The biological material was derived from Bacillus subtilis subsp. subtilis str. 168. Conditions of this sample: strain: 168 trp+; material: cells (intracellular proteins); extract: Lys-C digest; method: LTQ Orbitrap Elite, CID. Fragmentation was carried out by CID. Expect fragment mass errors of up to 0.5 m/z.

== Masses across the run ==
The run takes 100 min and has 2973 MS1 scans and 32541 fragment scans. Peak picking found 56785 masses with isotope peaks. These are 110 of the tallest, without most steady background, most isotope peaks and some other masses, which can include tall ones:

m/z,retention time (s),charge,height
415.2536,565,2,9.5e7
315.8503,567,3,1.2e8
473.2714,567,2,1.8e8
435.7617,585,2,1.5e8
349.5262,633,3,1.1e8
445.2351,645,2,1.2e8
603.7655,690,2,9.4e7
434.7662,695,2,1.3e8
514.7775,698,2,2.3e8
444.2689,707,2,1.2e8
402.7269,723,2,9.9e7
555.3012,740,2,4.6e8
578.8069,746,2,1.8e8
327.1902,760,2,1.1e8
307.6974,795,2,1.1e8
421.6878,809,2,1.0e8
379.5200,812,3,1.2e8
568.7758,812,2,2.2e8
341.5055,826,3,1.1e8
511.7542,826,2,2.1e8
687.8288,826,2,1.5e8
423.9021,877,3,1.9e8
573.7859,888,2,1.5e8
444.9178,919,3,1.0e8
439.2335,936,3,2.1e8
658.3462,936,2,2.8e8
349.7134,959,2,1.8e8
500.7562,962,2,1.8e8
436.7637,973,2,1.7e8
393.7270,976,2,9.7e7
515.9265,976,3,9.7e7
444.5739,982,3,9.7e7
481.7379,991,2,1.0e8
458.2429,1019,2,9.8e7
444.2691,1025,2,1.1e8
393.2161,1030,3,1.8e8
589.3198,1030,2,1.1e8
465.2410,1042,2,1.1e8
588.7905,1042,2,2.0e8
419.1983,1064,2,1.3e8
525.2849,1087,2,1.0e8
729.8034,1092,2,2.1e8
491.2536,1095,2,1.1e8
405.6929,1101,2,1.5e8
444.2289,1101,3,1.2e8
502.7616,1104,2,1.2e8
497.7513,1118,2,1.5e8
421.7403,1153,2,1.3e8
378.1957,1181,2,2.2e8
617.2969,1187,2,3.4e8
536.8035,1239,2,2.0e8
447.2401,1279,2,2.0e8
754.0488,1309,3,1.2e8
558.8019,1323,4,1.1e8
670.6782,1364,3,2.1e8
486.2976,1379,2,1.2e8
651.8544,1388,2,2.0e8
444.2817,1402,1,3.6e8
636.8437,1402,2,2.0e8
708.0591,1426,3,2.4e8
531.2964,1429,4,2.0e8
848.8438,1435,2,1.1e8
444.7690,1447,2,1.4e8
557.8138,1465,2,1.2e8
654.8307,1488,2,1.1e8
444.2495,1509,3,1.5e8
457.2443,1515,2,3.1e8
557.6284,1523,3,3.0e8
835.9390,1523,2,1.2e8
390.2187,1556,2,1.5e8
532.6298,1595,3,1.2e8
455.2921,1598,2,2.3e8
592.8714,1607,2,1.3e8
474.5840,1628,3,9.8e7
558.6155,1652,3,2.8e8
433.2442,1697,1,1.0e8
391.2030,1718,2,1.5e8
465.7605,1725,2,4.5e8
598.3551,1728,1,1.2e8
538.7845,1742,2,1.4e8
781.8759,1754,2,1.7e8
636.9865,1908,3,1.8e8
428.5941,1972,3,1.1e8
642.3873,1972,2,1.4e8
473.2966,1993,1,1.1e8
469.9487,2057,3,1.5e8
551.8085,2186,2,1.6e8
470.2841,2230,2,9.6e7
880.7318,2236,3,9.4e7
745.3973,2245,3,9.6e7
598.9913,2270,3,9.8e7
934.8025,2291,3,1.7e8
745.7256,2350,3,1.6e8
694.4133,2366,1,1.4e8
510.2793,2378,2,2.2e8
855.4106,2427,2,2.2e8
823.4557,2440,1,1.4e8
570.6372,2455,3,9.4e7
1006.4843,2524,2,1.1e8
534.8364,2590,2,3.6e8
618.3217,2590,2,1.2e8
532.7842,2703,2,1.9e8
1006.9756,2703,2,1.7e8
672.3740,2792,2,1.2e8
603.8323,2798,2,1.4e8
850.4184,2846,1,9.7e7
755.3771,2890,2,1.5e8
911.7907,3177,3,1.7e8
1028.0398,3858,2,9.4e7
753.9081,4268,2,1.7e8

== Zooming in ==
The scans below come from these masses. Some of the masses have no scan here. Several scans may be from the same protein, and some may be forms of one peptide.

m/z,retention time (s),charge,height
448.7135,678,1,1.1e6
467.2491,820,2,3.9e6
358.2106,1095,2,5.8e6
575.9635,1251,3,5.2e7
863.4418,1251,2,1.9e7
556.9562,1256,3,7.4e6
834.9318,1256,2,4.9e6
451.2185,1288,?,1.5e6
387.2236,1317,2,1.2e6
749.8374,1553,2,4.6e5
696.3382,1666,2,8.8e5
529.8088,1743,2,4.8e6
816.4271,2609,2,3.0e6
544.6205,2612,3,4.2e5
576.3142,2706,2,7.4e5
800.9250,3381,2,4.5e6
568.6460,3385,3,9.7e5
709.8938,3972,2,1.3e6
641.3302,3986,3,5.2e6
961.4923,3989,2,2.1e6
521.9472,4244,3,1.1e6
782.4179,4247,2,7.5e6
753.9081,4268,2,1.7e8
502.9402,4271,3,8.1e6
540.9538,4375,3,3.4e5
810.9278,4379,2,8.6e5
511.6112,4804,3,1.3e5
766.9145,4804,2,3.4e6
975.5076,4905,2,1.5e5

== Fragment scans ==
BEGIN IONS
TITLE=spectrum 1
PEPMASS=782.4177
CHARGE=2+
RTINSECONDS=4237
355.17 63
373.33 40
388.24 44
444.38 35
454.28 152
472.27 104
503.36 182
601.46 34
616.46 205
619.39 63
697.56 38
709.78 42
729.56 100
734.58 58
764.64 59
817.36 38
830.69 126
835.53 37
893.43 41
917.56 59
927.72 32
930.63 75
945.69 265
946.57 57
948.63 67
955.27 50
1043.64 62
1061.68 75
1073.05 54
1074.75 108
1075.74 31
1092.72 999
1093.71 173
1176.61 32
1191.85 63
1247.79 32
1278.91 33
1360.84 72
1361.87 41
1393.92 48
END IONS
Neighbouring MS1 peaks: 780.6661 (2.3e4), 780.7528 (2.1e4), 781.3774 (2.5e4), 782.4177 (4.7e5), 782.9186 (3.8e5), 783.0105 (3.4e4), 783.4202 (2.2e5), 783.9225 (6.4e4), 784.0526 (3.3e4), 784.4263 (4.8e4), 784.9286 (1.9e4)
First choice: none found

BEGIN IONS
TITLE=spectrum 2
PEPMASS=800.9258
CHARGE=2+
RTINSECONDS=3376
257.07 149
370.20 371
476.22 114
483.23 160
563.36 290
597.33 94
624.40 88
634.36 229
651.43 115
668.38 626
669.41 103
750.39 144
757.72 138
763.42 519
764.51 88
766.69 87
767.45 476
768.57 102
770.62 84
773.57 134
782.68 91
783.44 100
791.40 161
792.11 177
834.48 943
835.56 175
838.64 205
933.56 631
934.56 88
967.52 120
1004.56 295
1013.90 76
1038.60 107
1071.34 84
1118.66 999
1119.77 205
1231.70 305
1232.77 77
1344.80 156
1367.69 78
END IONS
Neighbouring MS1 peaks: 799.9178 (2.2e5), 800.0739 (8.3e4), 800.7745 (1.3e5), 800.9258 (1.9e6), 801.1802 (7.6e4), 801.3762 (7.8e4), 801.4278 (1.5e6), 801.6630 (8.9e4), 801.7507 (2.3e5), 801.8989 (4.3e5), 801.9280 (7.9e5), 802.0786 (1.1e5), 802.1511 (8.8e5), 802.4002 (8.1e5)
First choice: [Delta:H(2)C(2)]-TELINAVAEASELSK
Posterior probability: 85%
Source protein: DNA-binding protein HU 1 (hbs, P08821)
Ion assignments: b2 257.07, b3 370.20, y4 476.22, b4 483.23, y5 563.36, b5 597.33, y6 634.36, b6-NH3 651.43, b6 668.38, b6 iso1 669.41, b7-NH3 750.39, y7 763.42, y7 iso1 764.51, b7 767.45, b7 iso1 768.57, precursor-H2O^2 792.11, y8 834.48, y8 iso1 835.56, b8 838.64, y9 933.56, y9 iso1 934.56, b9 967.52, y10 1004.56, b10 1038.60, y11 1118.66, y11 iso1 1119.77, y12 1231.70, y12 iso1 1232.77, y13 1344.80, b13 1367.69

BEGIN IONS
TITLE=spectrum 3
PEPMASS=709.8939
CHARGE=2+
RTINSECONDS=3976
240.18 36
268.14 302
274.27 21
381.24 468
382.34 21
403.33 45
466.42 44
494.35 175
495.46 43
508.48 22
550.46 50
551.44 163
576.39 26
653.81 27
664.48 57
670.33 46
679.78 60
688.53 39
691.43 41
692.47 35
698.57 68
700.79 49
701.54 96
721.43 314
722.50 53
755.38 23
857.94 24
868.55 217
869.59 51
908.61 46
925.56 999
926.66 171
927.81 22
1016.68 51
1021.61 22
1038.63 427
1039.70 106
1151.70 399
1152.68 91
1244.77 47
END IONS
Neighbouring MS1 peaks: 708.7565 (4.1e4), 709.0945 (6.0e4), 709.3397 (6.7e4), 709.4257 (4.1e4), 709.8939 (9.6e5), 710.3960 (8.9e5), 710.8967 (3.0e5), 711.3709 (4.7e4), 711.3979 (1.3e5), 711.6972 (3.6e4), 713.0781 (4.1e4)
First choice: [Delta:H(2)C(2)]-IQLIGFGNFEVR
Posterior probability: 85%
Source protein: DNA-binding protein HU 1 (hbs, P08821)
Ion assignments: a2 240.18, b2 268.14, y2 274.27, b3 381.24, b3 iso1 382.34, y3 403.33, a4 466.42, b4 494.35, b4 iso1 495.46, y4 550.46, b5 551.44, y10^2 576.39, y5 664.48, b6 698.57, y6 721.43, y6 iso1 722.50, y7 868.55, b8 869.59, y8-NH3 908.61, y8 925.56, y8 iso1 926.66, b9 1016.68, y9-NH3 1021.61, y9 1038.63, y9 iso1 1039.70, y10 1151.70, y10 iso1 1152.68, b11 1244.77

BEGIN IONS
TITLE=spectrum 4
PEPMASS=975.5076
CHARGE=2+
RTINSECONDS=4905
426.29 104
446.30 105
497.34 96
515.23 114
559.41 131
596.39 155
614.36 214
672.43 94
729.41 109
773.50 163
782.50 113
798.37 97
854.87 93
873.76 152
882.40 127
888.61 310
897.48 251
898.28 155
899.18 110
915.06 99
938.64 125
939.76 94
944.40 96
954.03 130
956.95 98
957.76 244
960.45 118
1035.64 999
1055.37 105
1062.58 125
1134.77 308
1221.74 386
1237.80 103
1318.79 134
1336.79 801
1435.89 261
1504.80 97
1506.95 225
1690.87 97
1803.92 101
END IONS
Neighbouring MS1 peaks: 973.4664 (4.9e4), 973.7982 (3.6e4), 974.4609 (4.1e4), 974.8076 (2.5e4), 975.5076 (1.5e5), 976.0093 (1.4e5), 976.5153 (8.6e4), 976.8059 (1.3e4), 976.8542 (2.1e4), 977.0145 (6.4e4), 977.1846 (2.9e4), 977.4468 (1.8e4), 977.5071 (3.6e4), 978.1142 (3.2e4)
First choice: DATK[Formyl]AVDSVFDTILDALK
Posterior probability: 90%
Source protein: DNA-binding protein HU 1 (hbs, P08821)
Ion assignments: b4-H2O 426.29, y4 446.30, b5-H2O 497.34, b5 515.23, y5 559.41, b6-H2O 596.39, b6 614.36, y6 672.43, b7 729.41, y7 773.50, b8-H2O 798.37, y16-H2O^2 873.76, y8 888.61, b9-H2O 897.48, b9-H2O iso1 898.28, y9 1035.64, b10 1062.58, y10 1134.77, y11 1221.74, y12-H2O 1318.79, y12 1336.79, y13 1435.89, b14 1504.80, y14 1506.95, b16 1690.87, b17 1803.92

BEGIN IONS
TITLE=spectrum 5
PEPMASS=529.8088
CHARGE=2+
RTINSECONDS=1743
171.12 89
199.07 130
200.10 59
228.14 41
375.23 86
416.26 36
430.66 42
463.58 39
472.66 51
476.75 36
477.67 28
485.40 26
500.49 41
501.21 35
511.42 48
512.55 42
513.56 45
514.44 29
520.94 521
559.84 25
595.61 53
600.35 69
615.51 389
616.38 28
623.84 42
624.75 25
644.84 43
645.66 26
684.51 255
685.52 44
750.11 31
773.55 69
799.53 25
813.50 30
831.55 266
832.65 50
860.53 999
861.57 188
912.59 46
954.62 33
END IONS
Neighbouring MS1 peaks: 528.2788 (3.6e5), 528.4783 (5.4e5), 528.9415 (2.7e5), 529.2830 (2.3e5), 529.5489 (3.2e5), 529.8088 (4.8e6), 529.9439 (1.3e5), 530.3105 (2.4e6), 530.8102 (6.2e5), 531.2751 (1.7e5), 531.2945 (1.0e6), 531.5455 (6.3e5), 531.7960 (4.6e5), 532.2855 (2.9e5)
First choice: VVSGEDLVIK
Posterior probability: 99%
Source protein: RNA-binding protein YlxQ (rulQ, P32729)
Ion assignments: a2 171.12, b2 199.07, precursor-H2O^2 520.94, y7 773.55, b8 799.53, y8 860.53, y8 iso1 861.57, b9 912.59

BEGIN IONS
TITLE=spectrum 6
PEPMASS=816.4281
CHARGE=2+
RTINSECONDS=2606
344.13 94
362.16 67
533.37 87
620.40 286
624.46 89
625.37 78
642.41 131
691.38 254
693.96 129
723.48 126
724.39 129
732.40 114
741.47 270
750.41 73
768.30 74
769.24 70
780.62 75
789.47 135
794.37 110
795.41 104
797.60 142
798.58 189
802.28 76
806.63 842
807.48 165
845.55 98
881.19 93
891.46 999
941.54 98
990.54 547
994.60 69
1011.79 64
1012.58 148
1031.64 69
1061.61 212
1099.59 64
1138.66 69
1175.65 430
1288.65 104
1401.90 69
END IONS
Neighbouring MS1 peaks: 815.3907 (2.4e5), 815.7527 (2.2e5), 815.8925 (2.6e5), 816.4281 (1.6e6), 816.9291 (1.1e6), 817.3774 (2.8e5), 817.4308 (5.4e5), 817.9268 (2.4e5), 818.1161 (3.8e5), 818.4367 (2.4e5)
First choice: TELINAVAEASE[Carbamidomethyl]LSK
Posterior probability: 70%
Source protein: DNA-binding protein HU 1 (hbs, P08821), if the peptide is right
Ion assignments: b3 344.13, y4 533.37, y5 620.40, b6-H2O 624.46, b6 642.41, y6 691.38, b7-H2O 723.48, b7-NH3 724.39, b7 741.47, y8 891.46, b9 941.54, y9 990.54, b10-H2O 994.60, b10 1012.58, y10 1061.61, b11 1099.59, y11 1175.65, y12 1288.65, y13 1401.90

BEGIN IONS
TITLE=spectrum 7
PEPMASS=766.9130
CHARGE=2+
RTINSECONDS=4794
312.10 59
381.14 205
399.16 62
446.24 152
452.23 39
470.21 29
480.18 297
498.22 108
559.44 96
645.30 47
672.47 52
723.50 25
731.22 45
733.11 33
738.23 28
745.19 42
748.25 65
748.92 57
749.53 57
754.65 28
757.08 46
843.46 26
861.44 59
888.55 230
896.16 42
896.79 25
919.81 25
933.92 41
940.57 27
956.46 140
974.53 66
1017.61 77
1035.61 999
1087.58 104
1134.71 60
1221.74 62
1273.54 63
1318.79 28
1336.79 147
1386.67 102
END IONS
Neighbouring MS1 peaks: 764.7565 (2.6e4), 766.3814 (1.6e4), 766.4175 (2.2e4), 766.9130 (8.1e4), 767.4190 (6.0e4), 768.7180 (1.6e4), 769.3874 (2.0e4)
Against scan 4, this peptide measures about 417.19 Da lighter. Shared peaks include that scan's y4, y5, y6, y8, y9, y10, y11 and y12. Moved by the same mass: scan 4's b7 to 312.10 (b3 here), b10 to 645.30 (b6 here), b14 to 1087.58 (b10 here), b16 to 1273.54 (b12 here), b17 to 1386.67 (b13 here).
First choice: [Delta:H(2)C(2)]-AVDSVFDTILDALK
Posterior probability: 80%
Source protein: DNA-binding protein HU 1 (hbs, P08821), if the peptide is right
Ion assignments: b3 312.10, b4-H2O 381.14, b4 399.16, y4 446.24, a5 470.21, b5-H2O 480.18, b5 498.22, y5 559.44, b6 645.30, y6 672.47, b8-H2O 843.46, b8 861.44, y8 888.55, b9-H2O 956.46, b9 974.53, y9-H2O 1017.61, y9 1035.61, b10 1087.58, y10 1134.71, y11 1221.74, b12 1273.54, y12-H2O 1318.79, y12 1336.79, b13 1386.67

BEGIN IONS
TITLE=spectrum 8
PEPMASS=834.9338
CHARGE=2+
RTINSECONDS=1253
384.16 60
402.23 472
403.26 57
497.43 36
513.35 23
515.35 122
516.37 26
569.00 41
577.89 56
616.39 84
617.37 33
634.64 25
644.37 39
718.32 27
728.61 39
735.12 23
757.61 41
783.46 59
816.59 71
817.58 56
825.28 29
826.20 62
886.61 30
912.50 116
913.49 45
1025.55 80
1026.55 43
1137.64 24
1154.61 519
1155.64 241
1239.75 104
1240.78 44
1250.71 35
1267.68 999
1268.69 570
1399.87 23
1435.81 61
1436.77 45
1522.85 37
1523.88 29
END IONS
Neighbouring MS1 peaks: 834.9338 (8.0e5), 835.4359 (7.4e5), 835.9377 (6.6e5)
First choice: RNPQTGEEIEIPASK
Posterior probability: 99%
Source protein: DNA-binding protein HU 1 (hbs, P08821)
Ion assignments: y4 402.23, y4 iso1 403.26, y5-H2O 497.43, b9^2 513.35, y5 515.35, y5 iso1 516.37, y6 644.37, y7 757.61, b7 783.46, precursor-H2O^2 826.20, y8 886.61, b8 912.50, b8 iso1 913.49, b9 1025.55, b9 iso1 1026.55, b10-NH3 1137.64, b10 1154.61, a11 1239.75, b11-NH3 1250.71, b11 1267.68, b11 iso1 1268.69, b13 1435.81, b13 iso1 1436.77, b14 1522.85, b14 iso1 1523.88

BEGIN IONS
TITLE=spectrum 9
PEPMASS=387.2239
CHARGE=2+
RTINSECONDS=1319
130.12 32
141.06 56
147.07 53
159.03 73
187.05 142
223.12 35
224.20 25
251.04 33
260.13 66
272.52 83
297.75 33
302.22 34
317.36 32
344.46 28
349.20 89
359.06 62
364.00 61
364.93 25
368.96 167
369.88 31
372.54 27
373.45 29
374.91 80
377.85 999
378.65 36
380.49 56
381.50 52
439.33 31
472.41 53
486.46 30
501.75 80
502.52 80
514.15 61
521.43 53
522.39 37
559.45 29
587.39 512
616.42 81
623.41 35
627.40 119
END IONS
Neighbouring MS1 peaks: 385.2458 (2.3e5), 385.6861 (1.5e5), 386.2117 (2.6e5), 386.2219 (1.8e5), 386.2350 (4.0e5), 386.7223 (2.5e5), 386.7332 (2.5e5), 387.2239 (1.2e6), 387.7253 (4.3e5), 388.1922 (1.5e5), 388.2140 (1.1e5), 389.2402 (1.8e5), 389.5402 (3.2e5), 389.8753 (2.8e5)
First choice: GEDLVIK
Posterior probability: 60%
Other possibilities: GELDVIK - 35%
More than one peptide fits the precursor and some of the fragments.
Source protein: RNA-binding protein YlxQ (rulQ, P32729), if the peptide is right
Ion assignments under the best match: y1-NH3 130.12, y1 147.07, a2 159.03, b2 187.05, y2 260.13, b3 302.22, precursor-H2O^2 377.85, y4 472.41, b5 514.15, y5 587.39, b6 627.40

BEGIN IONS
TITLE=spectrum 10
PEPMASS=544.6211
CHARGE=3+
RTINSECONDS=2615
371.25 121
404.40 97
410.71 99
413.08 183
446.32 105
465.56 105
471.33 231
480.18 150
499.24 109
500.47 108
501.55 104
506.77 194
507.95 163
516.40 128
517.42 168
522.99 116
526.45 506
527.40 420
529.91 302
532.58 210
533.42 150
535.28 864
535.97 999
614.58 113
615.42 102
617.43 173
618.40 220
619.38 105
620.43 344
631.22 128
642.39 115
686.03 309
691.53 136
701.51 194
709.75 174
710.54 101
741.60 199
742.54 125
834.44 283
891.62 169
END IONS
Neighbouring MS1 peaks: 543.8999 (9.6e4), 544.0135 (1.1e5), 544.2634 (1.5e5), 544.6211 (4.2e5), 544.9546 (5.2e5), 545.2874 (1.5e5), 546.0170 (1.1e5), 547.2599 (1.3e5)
First choice: TELINAVAEASE[Carbamidomethyl]LSK
Posterior probability: 50%
Other possibilities: TELINAVAEASELSK[Carbamidomethyl] - 10%
The doubt is over which residue is modified.
Source protein: DNA-binding protein HU 1 (hbs, P08821), if the peptide is right
Ion assignments under the best match: y8^2 446.32, b9^2 471.33, y4-NH3 516.40, y4 533.42, y5 620.43, y6 691.53, y13^2 701.51, b7 741.60, b7 iso1 742.54, y8 891.62

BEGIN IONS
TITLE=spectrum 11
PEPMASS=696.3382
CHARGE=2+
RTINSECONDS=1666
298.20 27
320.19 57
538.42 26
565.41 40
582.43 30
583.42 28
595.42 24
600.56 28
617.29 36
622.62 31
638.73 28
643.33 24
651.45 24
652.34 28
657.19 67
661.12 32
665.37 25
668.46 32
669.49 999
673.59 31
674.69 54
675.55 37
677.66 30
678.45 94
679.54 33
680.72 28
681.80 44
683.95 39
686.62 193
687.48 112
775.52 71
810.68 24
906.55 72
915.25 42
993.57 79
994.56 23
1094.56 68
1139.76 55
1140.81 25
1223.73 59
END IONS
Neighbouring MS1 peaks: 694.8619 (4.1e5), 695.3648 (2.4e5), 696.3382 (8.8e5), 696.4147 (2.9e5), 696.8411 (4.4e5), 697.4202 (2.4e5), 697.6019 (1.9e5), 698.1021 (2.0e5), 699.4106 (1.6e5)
First choice: PAETSMSAEELVK
Posterior probability: 99%
Source protein: Uncharacterized protein YjoA (yjoA, O34334)
Ion assignments: b3 298.20, b6 617.29, y8 906.55, y9 993.57, y9 iso1 994.56, y10 1094.56, y11 1223.73

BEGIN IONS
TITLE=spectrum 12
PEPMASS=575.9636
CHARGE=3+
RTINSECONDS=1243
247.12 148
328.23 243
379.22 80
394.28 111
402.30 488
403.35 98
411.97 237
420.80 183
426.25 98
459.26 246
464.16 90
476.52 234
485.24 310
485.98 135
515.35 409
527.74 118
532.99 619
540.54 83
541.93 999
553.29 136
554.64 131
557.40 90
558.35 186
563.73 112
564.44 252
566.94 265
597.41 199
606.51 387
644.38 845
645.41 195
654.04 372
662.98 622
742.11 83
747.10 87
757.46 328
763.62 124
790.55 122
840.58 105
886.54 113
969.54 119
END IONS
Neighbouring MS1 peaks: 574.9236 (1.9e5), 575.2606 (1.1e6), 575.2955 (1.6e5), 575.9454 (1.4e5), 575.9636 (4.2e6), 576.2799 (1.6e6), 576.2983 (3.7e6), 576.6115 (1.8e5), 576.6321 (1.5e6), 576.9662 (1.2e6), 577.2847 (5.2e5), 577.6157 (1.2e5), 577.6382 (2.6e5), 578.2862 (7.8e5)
Compared with scan 8, the neutral mass is about 57.02 Da heavier. Shared peaks include scan 8's y4, y5, y6, y7 and y8. Moved by the same mass, divided by the ion's charge: that scan's b8 to 969.54 (b9 here), b9^2 to 541.93 (b10^2 here).
First choice: GRNPQTGEEIEIPASK
Posterior probability: 99%
Source protein: DNA-binding protein HU 1 (hbs, P08821)
Ion assignments: b3 328.23, y7^2 379.22, y4 402.30, y4 iso1 403.35, b8^2 420.80, b9^2 485.24, y5 515.35, y10-H2O^2 527.74, b10-H2O^2 532.99, b10^2 541.93, b5 553.29, b11-H2O^2 597.41, b11^2 606.51, y6 644.38, y6 iso1 645.41, b12-H2O^2 654.04, b12^2 662.98, b14^2 747.10, y7 757.46, b15^2 790.55, y8 886.54, b9 969.54

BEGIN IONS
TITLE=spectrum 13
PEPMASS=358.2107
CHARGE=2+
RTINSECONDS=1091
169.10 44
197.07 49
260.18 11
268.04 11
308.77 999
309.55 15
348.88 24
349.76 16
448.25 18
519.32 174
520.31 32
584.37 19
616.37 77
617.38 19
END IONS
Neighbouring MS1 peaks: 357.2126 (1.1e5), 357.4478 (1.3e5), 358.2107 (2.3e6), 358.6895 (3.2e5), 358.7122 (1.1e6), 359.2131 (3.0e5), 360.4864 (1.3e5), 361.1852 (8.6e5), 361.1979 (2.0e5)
First choice: VPAFKPG
Posterior probability: 98%
Source protein: DNA-binding protein HU 1 (hbs, P08821)
Ion assignments: a2 169.10, b2 197.07, y6^2 308.77, y5 519.32, y5 iso1 520.31, y6 616.37, y6 iso1 617.38

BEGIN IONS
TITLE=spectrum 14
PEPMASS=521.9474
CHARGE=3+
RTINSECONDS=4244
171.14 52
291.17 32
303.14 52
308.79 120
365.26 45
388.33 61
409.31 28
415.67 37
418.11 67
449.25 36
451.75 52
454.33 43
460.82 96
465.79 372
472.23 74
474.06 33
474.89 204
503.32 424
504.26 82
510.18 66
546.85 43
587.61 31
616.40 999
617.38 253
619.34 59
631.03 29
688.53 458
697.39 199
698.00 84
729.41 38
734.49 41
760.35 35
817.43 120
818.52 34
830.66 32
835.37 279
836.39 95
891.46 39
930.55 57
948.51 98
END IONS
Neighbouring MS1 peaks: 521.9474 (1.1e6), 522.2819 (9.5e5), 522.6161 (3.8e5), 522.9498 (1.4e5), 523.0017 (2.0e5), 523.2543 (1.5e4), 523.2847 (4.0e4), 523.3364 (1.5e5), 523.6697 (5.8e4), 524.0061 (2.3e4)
First choice: AVDSVFDTILD[Carbamidomethyl]ALK
Posterior probability: 70%
Source protein: DNA-binding protein HU 1 (hbs, P08821), if the peptide is right
Ion assignments: b2 171.14, y5^2 308.79, y6^2 365.26, b8-H2O^2 409.31, b5-H2O 454.33, b9-H2O^2 465.79, b5 472.23, b9^2 474.89, y4 503.32, y4 iso1 504.26, y9^2 546.85, y5 616.40, b6 619.34, y12-H2O^2 688.53, y12^2 697.39, y6 729.41, b7 734.49, b8-H2O 817.43, b8-H2O iso1 818.52, y7 830.66, b8 835.37, b8 iso1 836.39, b9-H2O 930.55, b9 948.51

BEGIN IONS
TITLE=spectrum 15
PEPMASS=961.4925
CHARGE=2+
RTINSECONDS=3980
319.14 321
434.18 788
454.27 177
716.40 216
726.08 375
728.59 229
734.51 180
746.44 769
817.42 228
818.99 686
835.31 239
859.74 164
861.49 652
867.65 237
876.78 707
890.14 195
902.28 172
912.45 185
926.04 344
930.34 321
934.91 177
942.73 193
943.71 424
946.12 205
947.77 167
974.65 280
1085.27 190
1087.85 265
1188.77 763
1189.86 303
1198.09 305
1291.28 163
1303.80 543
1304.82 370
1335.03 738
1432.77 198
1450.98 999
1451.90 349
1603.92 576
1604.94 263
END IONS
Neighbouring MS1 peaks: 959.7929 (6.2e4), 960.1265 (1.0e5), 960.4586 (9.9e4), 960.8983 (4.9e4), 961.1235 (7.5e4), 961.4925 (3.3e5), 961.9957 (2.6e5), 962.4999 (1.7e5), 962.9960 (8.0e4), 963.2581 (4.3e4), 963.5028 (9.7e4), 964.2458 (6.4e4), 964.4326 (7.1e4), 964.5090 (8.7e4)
First choice: AVDSVFDTILDALKN[Deamidated]GDK
Posterior probability: 98%
Source protein: DNA-binding protein HU 1 (hbs, P08821)
Ion assignments: y3 319.14, y4 434.18, b5-H2O 454.27, b7-H2O 716.40, y13^2 726.08, y7-H2O 728.59, b7 734.51, y7 746.44, b8-H2O 817.42, y15^2 818.99, b8 835.31, y8 861.49, y16-H2O^2 867.65, y16^2 876.78, y17^2 926.04, y9 974.65, y10 1087.85, y11 1188.77, y11 iso1 1189.86, y12 1303.80, y12 iso1 1304.82, y13-H2O 1432.77, y13 1450.98, y13 iso1 1451.90, b15 1603.92, b15 iso1 1604.94

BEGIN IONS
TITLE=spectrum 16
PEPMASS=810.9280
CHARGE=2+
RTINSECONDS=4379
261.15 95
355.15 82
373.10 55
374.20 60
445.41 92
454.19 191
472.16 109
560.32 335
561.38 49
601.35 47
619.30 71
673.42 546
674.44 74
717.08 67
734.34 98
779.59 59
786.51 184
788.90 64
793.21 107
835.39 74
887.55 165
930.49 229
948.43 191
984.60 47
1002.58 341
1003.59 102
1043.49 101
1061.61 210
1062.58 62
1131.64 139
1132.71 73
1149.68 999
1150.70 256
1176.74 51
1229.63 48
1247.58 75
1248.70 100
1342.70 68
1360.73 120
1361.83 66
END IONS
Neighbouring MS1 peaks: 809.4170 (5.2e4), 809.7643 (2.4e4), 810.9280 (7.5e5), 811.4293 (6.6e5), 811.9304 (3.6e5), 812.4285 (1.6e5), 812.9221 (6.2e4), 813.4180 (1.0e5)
Compared with scan 15, this peptide measures about 301.13 Da lighter. Shared peaks include that scan's b7 and b8. Shifted by that mass: that scan's y7 to 445.41 (y4 here), y8 to 560.32 (y5 here), y9 to 673.42 (y6 here), y10 to 786.51 (y7 here), y11 to 887.55 (y8 here).
First choice: AVDSVFDTILDALKN
Posterior probability: 99%
Source protein: DNA-binding protein HU 1 (hbs, P08821)
Ion assignments: y2 261.15, b4-H2O 355.15, b4 373.10, y3 374.20, y4 445.41, b5-H2O 454.19, b5 472.16, y5 560.32, y5 iso1 561.38, b6-H2O 601.35, b6 619.30, y6 673.42, y6 iso1 674.44, y13-H2O^2 717.08, b7 734.34, y7 786.51, b8 835.39, y8 887.55, b9-H2O 930.49, b9 948.43, y9-H2O 984.60, y9 1002.58, y9 iso1 1003.59, b10-H2O 1043.49, b10 1061.61, b10 iso1 1062.58, y10-H2O 1131.64, y10-H2O iso1 1132.71, y10 1149.68, y10 iso1 1150.70, b11 1176.74, b12-H2O 1229.63, b12 1247.58, y11 1248.70, b13-H2O 1342.70, b13 1360.73, b13 iso1 1361.83

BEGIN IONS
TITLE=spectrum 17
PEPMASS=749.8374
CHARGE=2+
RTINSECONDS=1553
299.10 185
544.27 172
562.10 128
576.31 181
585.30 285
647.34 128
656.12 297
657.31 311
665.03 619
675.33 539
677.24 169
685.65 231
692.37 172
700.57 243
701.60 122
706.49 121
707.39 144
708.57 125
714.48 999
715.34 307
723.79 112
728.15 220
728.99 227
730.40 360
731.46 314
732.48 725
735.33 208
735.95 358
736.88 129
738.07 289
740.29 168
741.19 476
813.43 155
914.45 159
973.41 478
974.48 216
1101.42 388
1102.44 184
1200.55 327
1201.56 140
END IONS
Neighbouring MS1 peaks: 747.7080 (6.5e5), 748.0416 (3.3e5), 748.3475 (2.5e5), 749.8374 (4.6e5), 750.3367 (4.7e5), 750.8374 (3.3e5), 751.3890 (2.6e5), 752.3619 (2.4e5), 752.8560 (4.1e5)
First choice: GIQVQC[Carbamidomethyl]VEC[Carbamidomethyl]DYK
Posterior probability: 99%
Source protein: DNA topoisomerase 1 (topA, P39814)
Ion assignments: b3 299.10, y4 585.30, y10^2 665.03, y5 714.48, y5 iso1 715.34, precursor-H2O^2 741.19, y6 813.43, b8 914.45, y7 973.41, y7 iso1 974.48, y8 1101.42, y8 iso1 1102.44, y9 1200.55, y9 iso1 1201.56

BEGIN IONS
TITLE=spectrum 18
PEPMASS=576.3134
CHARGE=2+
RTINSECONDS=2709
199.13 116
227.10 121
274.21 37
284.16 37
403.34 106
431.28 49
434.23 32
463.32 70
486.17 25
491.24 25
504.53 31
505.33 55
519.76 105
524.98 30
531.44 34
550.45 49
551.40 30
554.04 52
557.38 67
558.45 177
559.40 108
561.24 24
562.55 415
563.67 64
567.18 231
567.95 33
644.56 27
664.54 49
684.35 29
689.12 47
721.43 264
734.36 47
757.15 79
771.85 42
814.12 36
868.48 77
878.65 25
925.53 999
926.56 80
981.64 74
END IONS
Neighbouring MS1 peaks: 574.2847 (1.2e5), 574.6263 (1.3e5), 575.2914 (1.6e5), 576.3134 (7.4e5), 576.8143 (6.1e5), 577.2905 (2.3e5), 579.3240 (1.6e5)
Relative to scan 3, this peptide measures about 267.16 Da lighter. Shared peaks include that scan's y2, y4, y5, y6, y7 and y8. Moved by the same mass: that scan's b4 to 227.10 (b2 here), b5 to 284.16 (b3 here), b6 to 431.28 (b4 here).
First choice: LIGFGNFEVR
Posterior probability: 99%
Source protein: DNA-binding protein HU 1 (hbs, P08821)
Ion assignments: a2 199.13, b2 227.10, y2 274.21, b3 284.16, y3 or a4 403.34, b4 431.28, y8^2 463.32, y9^2 519.76, y4 550.45, precursor-H2O^2 567.18, y5 664.54, y6 721.43, y7 868.48, b8 878.65, y8 925.53, y8 iso1 926.56

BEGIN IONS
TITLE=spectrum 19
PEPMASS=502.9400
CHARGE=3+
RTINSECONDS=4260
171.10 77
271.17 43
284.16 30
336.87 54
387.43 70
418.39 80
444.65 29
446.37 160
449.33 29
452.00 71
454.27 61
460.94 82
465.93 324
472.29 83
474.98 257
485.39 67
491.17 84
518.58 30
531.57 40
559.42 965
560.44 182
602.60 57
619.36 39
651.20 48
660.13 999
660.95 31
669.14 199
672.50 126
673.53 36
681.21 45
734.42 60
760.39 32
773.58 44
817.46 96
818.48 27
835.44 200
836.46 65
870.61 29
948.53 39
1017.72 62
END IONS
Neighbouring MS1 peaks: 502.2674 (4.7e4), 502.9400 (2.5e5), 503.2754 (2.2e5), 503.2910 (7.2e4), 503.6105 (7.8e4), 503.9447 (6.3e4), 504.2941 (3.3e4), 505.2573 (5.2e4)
Compared with scan 16, the neutral mass is about 114.04 Da lighter. The peaks in common include scan 16's b5, b6, b7, b8 and b9. Moved by the same mass: that scan's y5 to 446.37 (y4 here), y6 to 559.42 (y5 here), y7 to 672.50 (y6 here), y8 to 773.58 (y7 here).
First choice: AVDSVFDTILDALK
Posterior probability: 99%
Source protein: DNA-binding protein HU 1 (hbs, P08821)
Ion assignments: b2 171.10, y6^2 336.87, y7^2 387.43, b8^2 418.39, y4 446.37, b5-H2O 454.27, b9-H2O^2 465.93, b5 472.29, b9^2 474.98, y9^2 518.58, b10^2 531.57, y5 559.42, y5 iso1 560.44, b6 619.36, y12-H2O^2 660.13, y12^2 669.14, y6 672.50, y6 iso1 673.53, b7 734.42, y7 773.58, b8-H2O 817.46, b8-H2O iso1 818.48, b8 835.44, b8 iso1 836.46, y8-H2O 870.61, b9 948.53, y9-H2O 1017.72

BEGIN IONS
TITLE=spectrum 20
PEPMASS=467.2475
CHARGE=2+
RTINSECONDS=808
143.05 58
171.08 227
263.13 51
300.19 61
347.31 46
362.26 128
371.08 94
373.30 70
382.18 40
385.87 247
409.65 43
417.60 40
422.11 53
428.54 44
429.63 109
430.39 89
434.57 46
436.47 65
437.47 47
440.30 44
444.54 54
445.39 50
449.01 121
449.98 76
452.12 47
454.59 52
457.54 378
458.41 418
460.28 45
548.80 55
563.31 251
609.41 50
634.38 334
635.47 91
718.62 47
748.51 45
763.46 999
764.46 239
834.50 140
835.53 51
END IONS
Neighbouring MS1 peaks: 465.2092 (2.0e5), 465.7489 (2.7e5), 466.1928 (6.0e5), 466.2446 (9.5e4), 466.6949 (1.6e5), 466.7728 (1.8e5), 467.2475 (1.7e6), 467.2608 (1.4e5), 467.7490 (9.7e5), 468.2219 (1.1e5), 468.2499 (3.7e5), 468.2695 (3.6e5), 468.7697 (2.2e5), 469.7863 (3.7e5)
Compared with scan 2, this peptide measures about 667.36 Da lighter. The peaks in common include that scan's y5, y6, y7 and y8. Moved by the same mass: scan 2's b8 to 171.08 (b2 here), b9 to 300.19 (b3 here), b10 to 371.08 (b4 here).
First choice: VAEASELSK
Posterior probability: 99%
Source protein: DNA-binding protein HU 1 (hbs, P08821)
Ion assignments: b2 171.08, b3 300.19, y3 347.31, b4 371.08, y7^2 382.18, b5-H2O 440.30, precursor-H2O^2 458.41, y5 563.31, y6 634.38, y6 iso1 635.47, y7 763.46, y7 iso1 764.46, y8 834.50, y8 iso1 835.53

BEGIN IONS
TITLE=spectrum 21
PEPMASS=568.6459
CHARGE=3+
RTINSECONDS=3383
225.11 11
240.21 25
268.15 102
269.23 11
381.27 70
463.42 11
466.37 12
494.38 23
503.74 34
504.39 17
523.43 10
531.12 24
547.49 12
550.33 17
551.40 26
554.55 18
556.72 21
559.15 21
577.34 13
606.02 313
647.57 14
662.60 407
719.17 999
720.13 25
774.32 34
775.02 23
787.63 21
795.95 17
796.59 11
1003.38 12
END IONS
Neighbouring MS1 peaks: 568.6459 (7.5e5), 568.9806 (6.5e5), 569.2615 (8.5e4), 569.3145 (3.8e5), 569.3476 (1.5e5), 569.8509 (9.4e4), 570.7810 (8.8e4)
First choice: [Delta:H(2)C(2)]-IQLIGFGNFEVRER
Posterior probability: 30%
Source protein: DNA-binding protein HU 1 (hbs, P08821), if the peptide is right
Ion assignments: a2 240.21, b2 268.15, b3 381.27, b4 494.38, y8^2 503.74, b5 551.40, y10^2 606.02, y11^2 662.60, y12^2 719.17

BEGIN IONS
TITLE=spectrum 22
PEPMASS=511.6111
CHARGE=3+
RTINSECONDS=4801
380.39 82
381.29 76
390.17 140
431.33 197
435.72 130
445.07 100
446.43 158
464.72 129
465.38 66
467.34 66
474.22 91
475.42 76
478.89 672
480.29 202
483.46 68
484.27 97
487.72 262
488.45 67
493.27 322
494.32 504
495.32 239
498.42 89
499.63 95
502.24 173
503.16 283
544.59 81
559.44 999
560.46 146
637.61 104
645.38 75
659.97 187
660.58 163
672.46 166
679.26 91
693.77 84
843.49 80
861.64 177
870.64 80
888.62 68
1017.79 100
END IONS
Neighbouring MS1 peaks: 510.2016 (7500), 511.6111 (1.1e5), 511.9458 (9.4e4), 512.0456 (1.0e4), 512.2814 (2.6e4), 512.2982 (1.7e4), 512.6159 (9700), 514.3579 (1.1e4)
First choice: [Delta:H(2)C(2)]-AVDSVFDTILDALK
Posterior probability: 30%
Source protein: DNA-binding protein HU 1 (hbs, P08821), if the peptide is right
Ion assignments: b8^2 431.33, y8^2 445.07, y4 446.43, b9-H2O^2 478.89, b5-H2O 480.29, b9^2 487.72, b5 498.42, b10^2 544.59, y5 559.44, y5 iso1 560.46, b12^2 637.61, b6 645.38, y6 672.46, b8-H2O 843.49, b8 861.64, y8 888.62

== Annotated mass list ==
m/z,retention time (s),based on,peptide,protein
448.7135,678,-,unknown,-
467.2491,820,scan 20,VAEASELSK,hbs
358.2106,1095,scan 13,VPAFKPG,hbs
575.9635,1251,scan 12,GRNPQTGEEIEIPASK,hbs
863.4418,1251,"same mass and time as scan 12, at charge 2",GRNPQTGEEIEIPASK,hbs
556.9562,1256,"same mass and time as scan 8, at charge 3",RNPQTGEEIEIPASK,hbs
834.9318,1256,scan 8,RNPQTGEEIEIPASK,hbs
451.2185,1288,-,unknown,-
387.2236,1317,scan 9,GEDLVIK (uncertain),"rulQ, if the peptide is right"
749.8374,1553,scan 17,GIQVQC[Carbamidomethyl]VEC[Carbamidomethyl]DYK,topA
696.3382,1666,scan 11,PAETSMSAEELVK,yjoA
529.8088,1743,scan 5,VVSGEDLVIK,rulQ
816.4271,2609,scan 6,TELINAVAEASE[Carbamidomethyl]LSK (uncertain),"hbs, if the peptide is right"
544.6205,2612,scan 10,TELINAVAEASE[Carbamidomethyl]LSK (only a guess),"hbs, if the peptide is right"
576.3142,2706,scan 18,LIGFGNFEVR,hbs
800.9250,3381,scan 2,[Delta:H(2)C(2)]-TELINAVAEASELSK,hbs
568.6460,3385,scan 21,[Delta:H(2)C(2)]-IQLIGFGNFEVRER (only a guess),"hbs, if the peptide is right"
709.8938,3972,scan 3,[Delta:H(2)C(2)]-IQLIGFGNFEVR,hbs
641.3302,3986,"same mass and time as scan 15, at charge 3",AVDSVFDTILDALKN[Deamidated]GDK,hbs
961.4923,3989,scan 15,AVDSVFDTILDALKN[Deamidated]GDK,hbs
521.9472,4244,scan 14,AVDSVFDTILD[Carbamidomethyl]ALK (uncertain),"hbs, if the peptide is right"
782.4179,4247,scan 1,unknown,-
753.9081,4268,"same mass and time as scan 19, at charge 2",AVDSVFDTILDALK,hbs
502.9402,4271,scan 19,AVDSVFDTILDALK,hbs
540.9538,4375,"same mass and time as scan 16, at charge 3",AVDSVFDTILDALKN,hbs
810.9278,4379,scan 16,AVDSVFDTILDALKN,hbs
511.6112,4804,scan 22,[Delta:H(2)C(2)]-AVDSVFDTILDALK (only a guess),"hbs, if the peptide is right"
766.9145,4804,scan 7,[Delta:H(2)C(2)]-AVDSVFDTILDALK (uncertain),"hbs, if the peptide is right"
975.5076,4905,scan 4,DATK[Formyl]AVDSVFDTILDALK,hbs

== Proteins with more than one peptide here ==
- Scans 2, 3, 4, 8, 12, 13, 15, 16, 18, 19 and 20: 11 peptides of DNA-binding protein HU 1 (hbs, P08821). These scans cover residues 4-18, 20-53 and 60-82 of its 92 residues. Scans 6, 7, 10, 14, 21 and 22 may belong here too.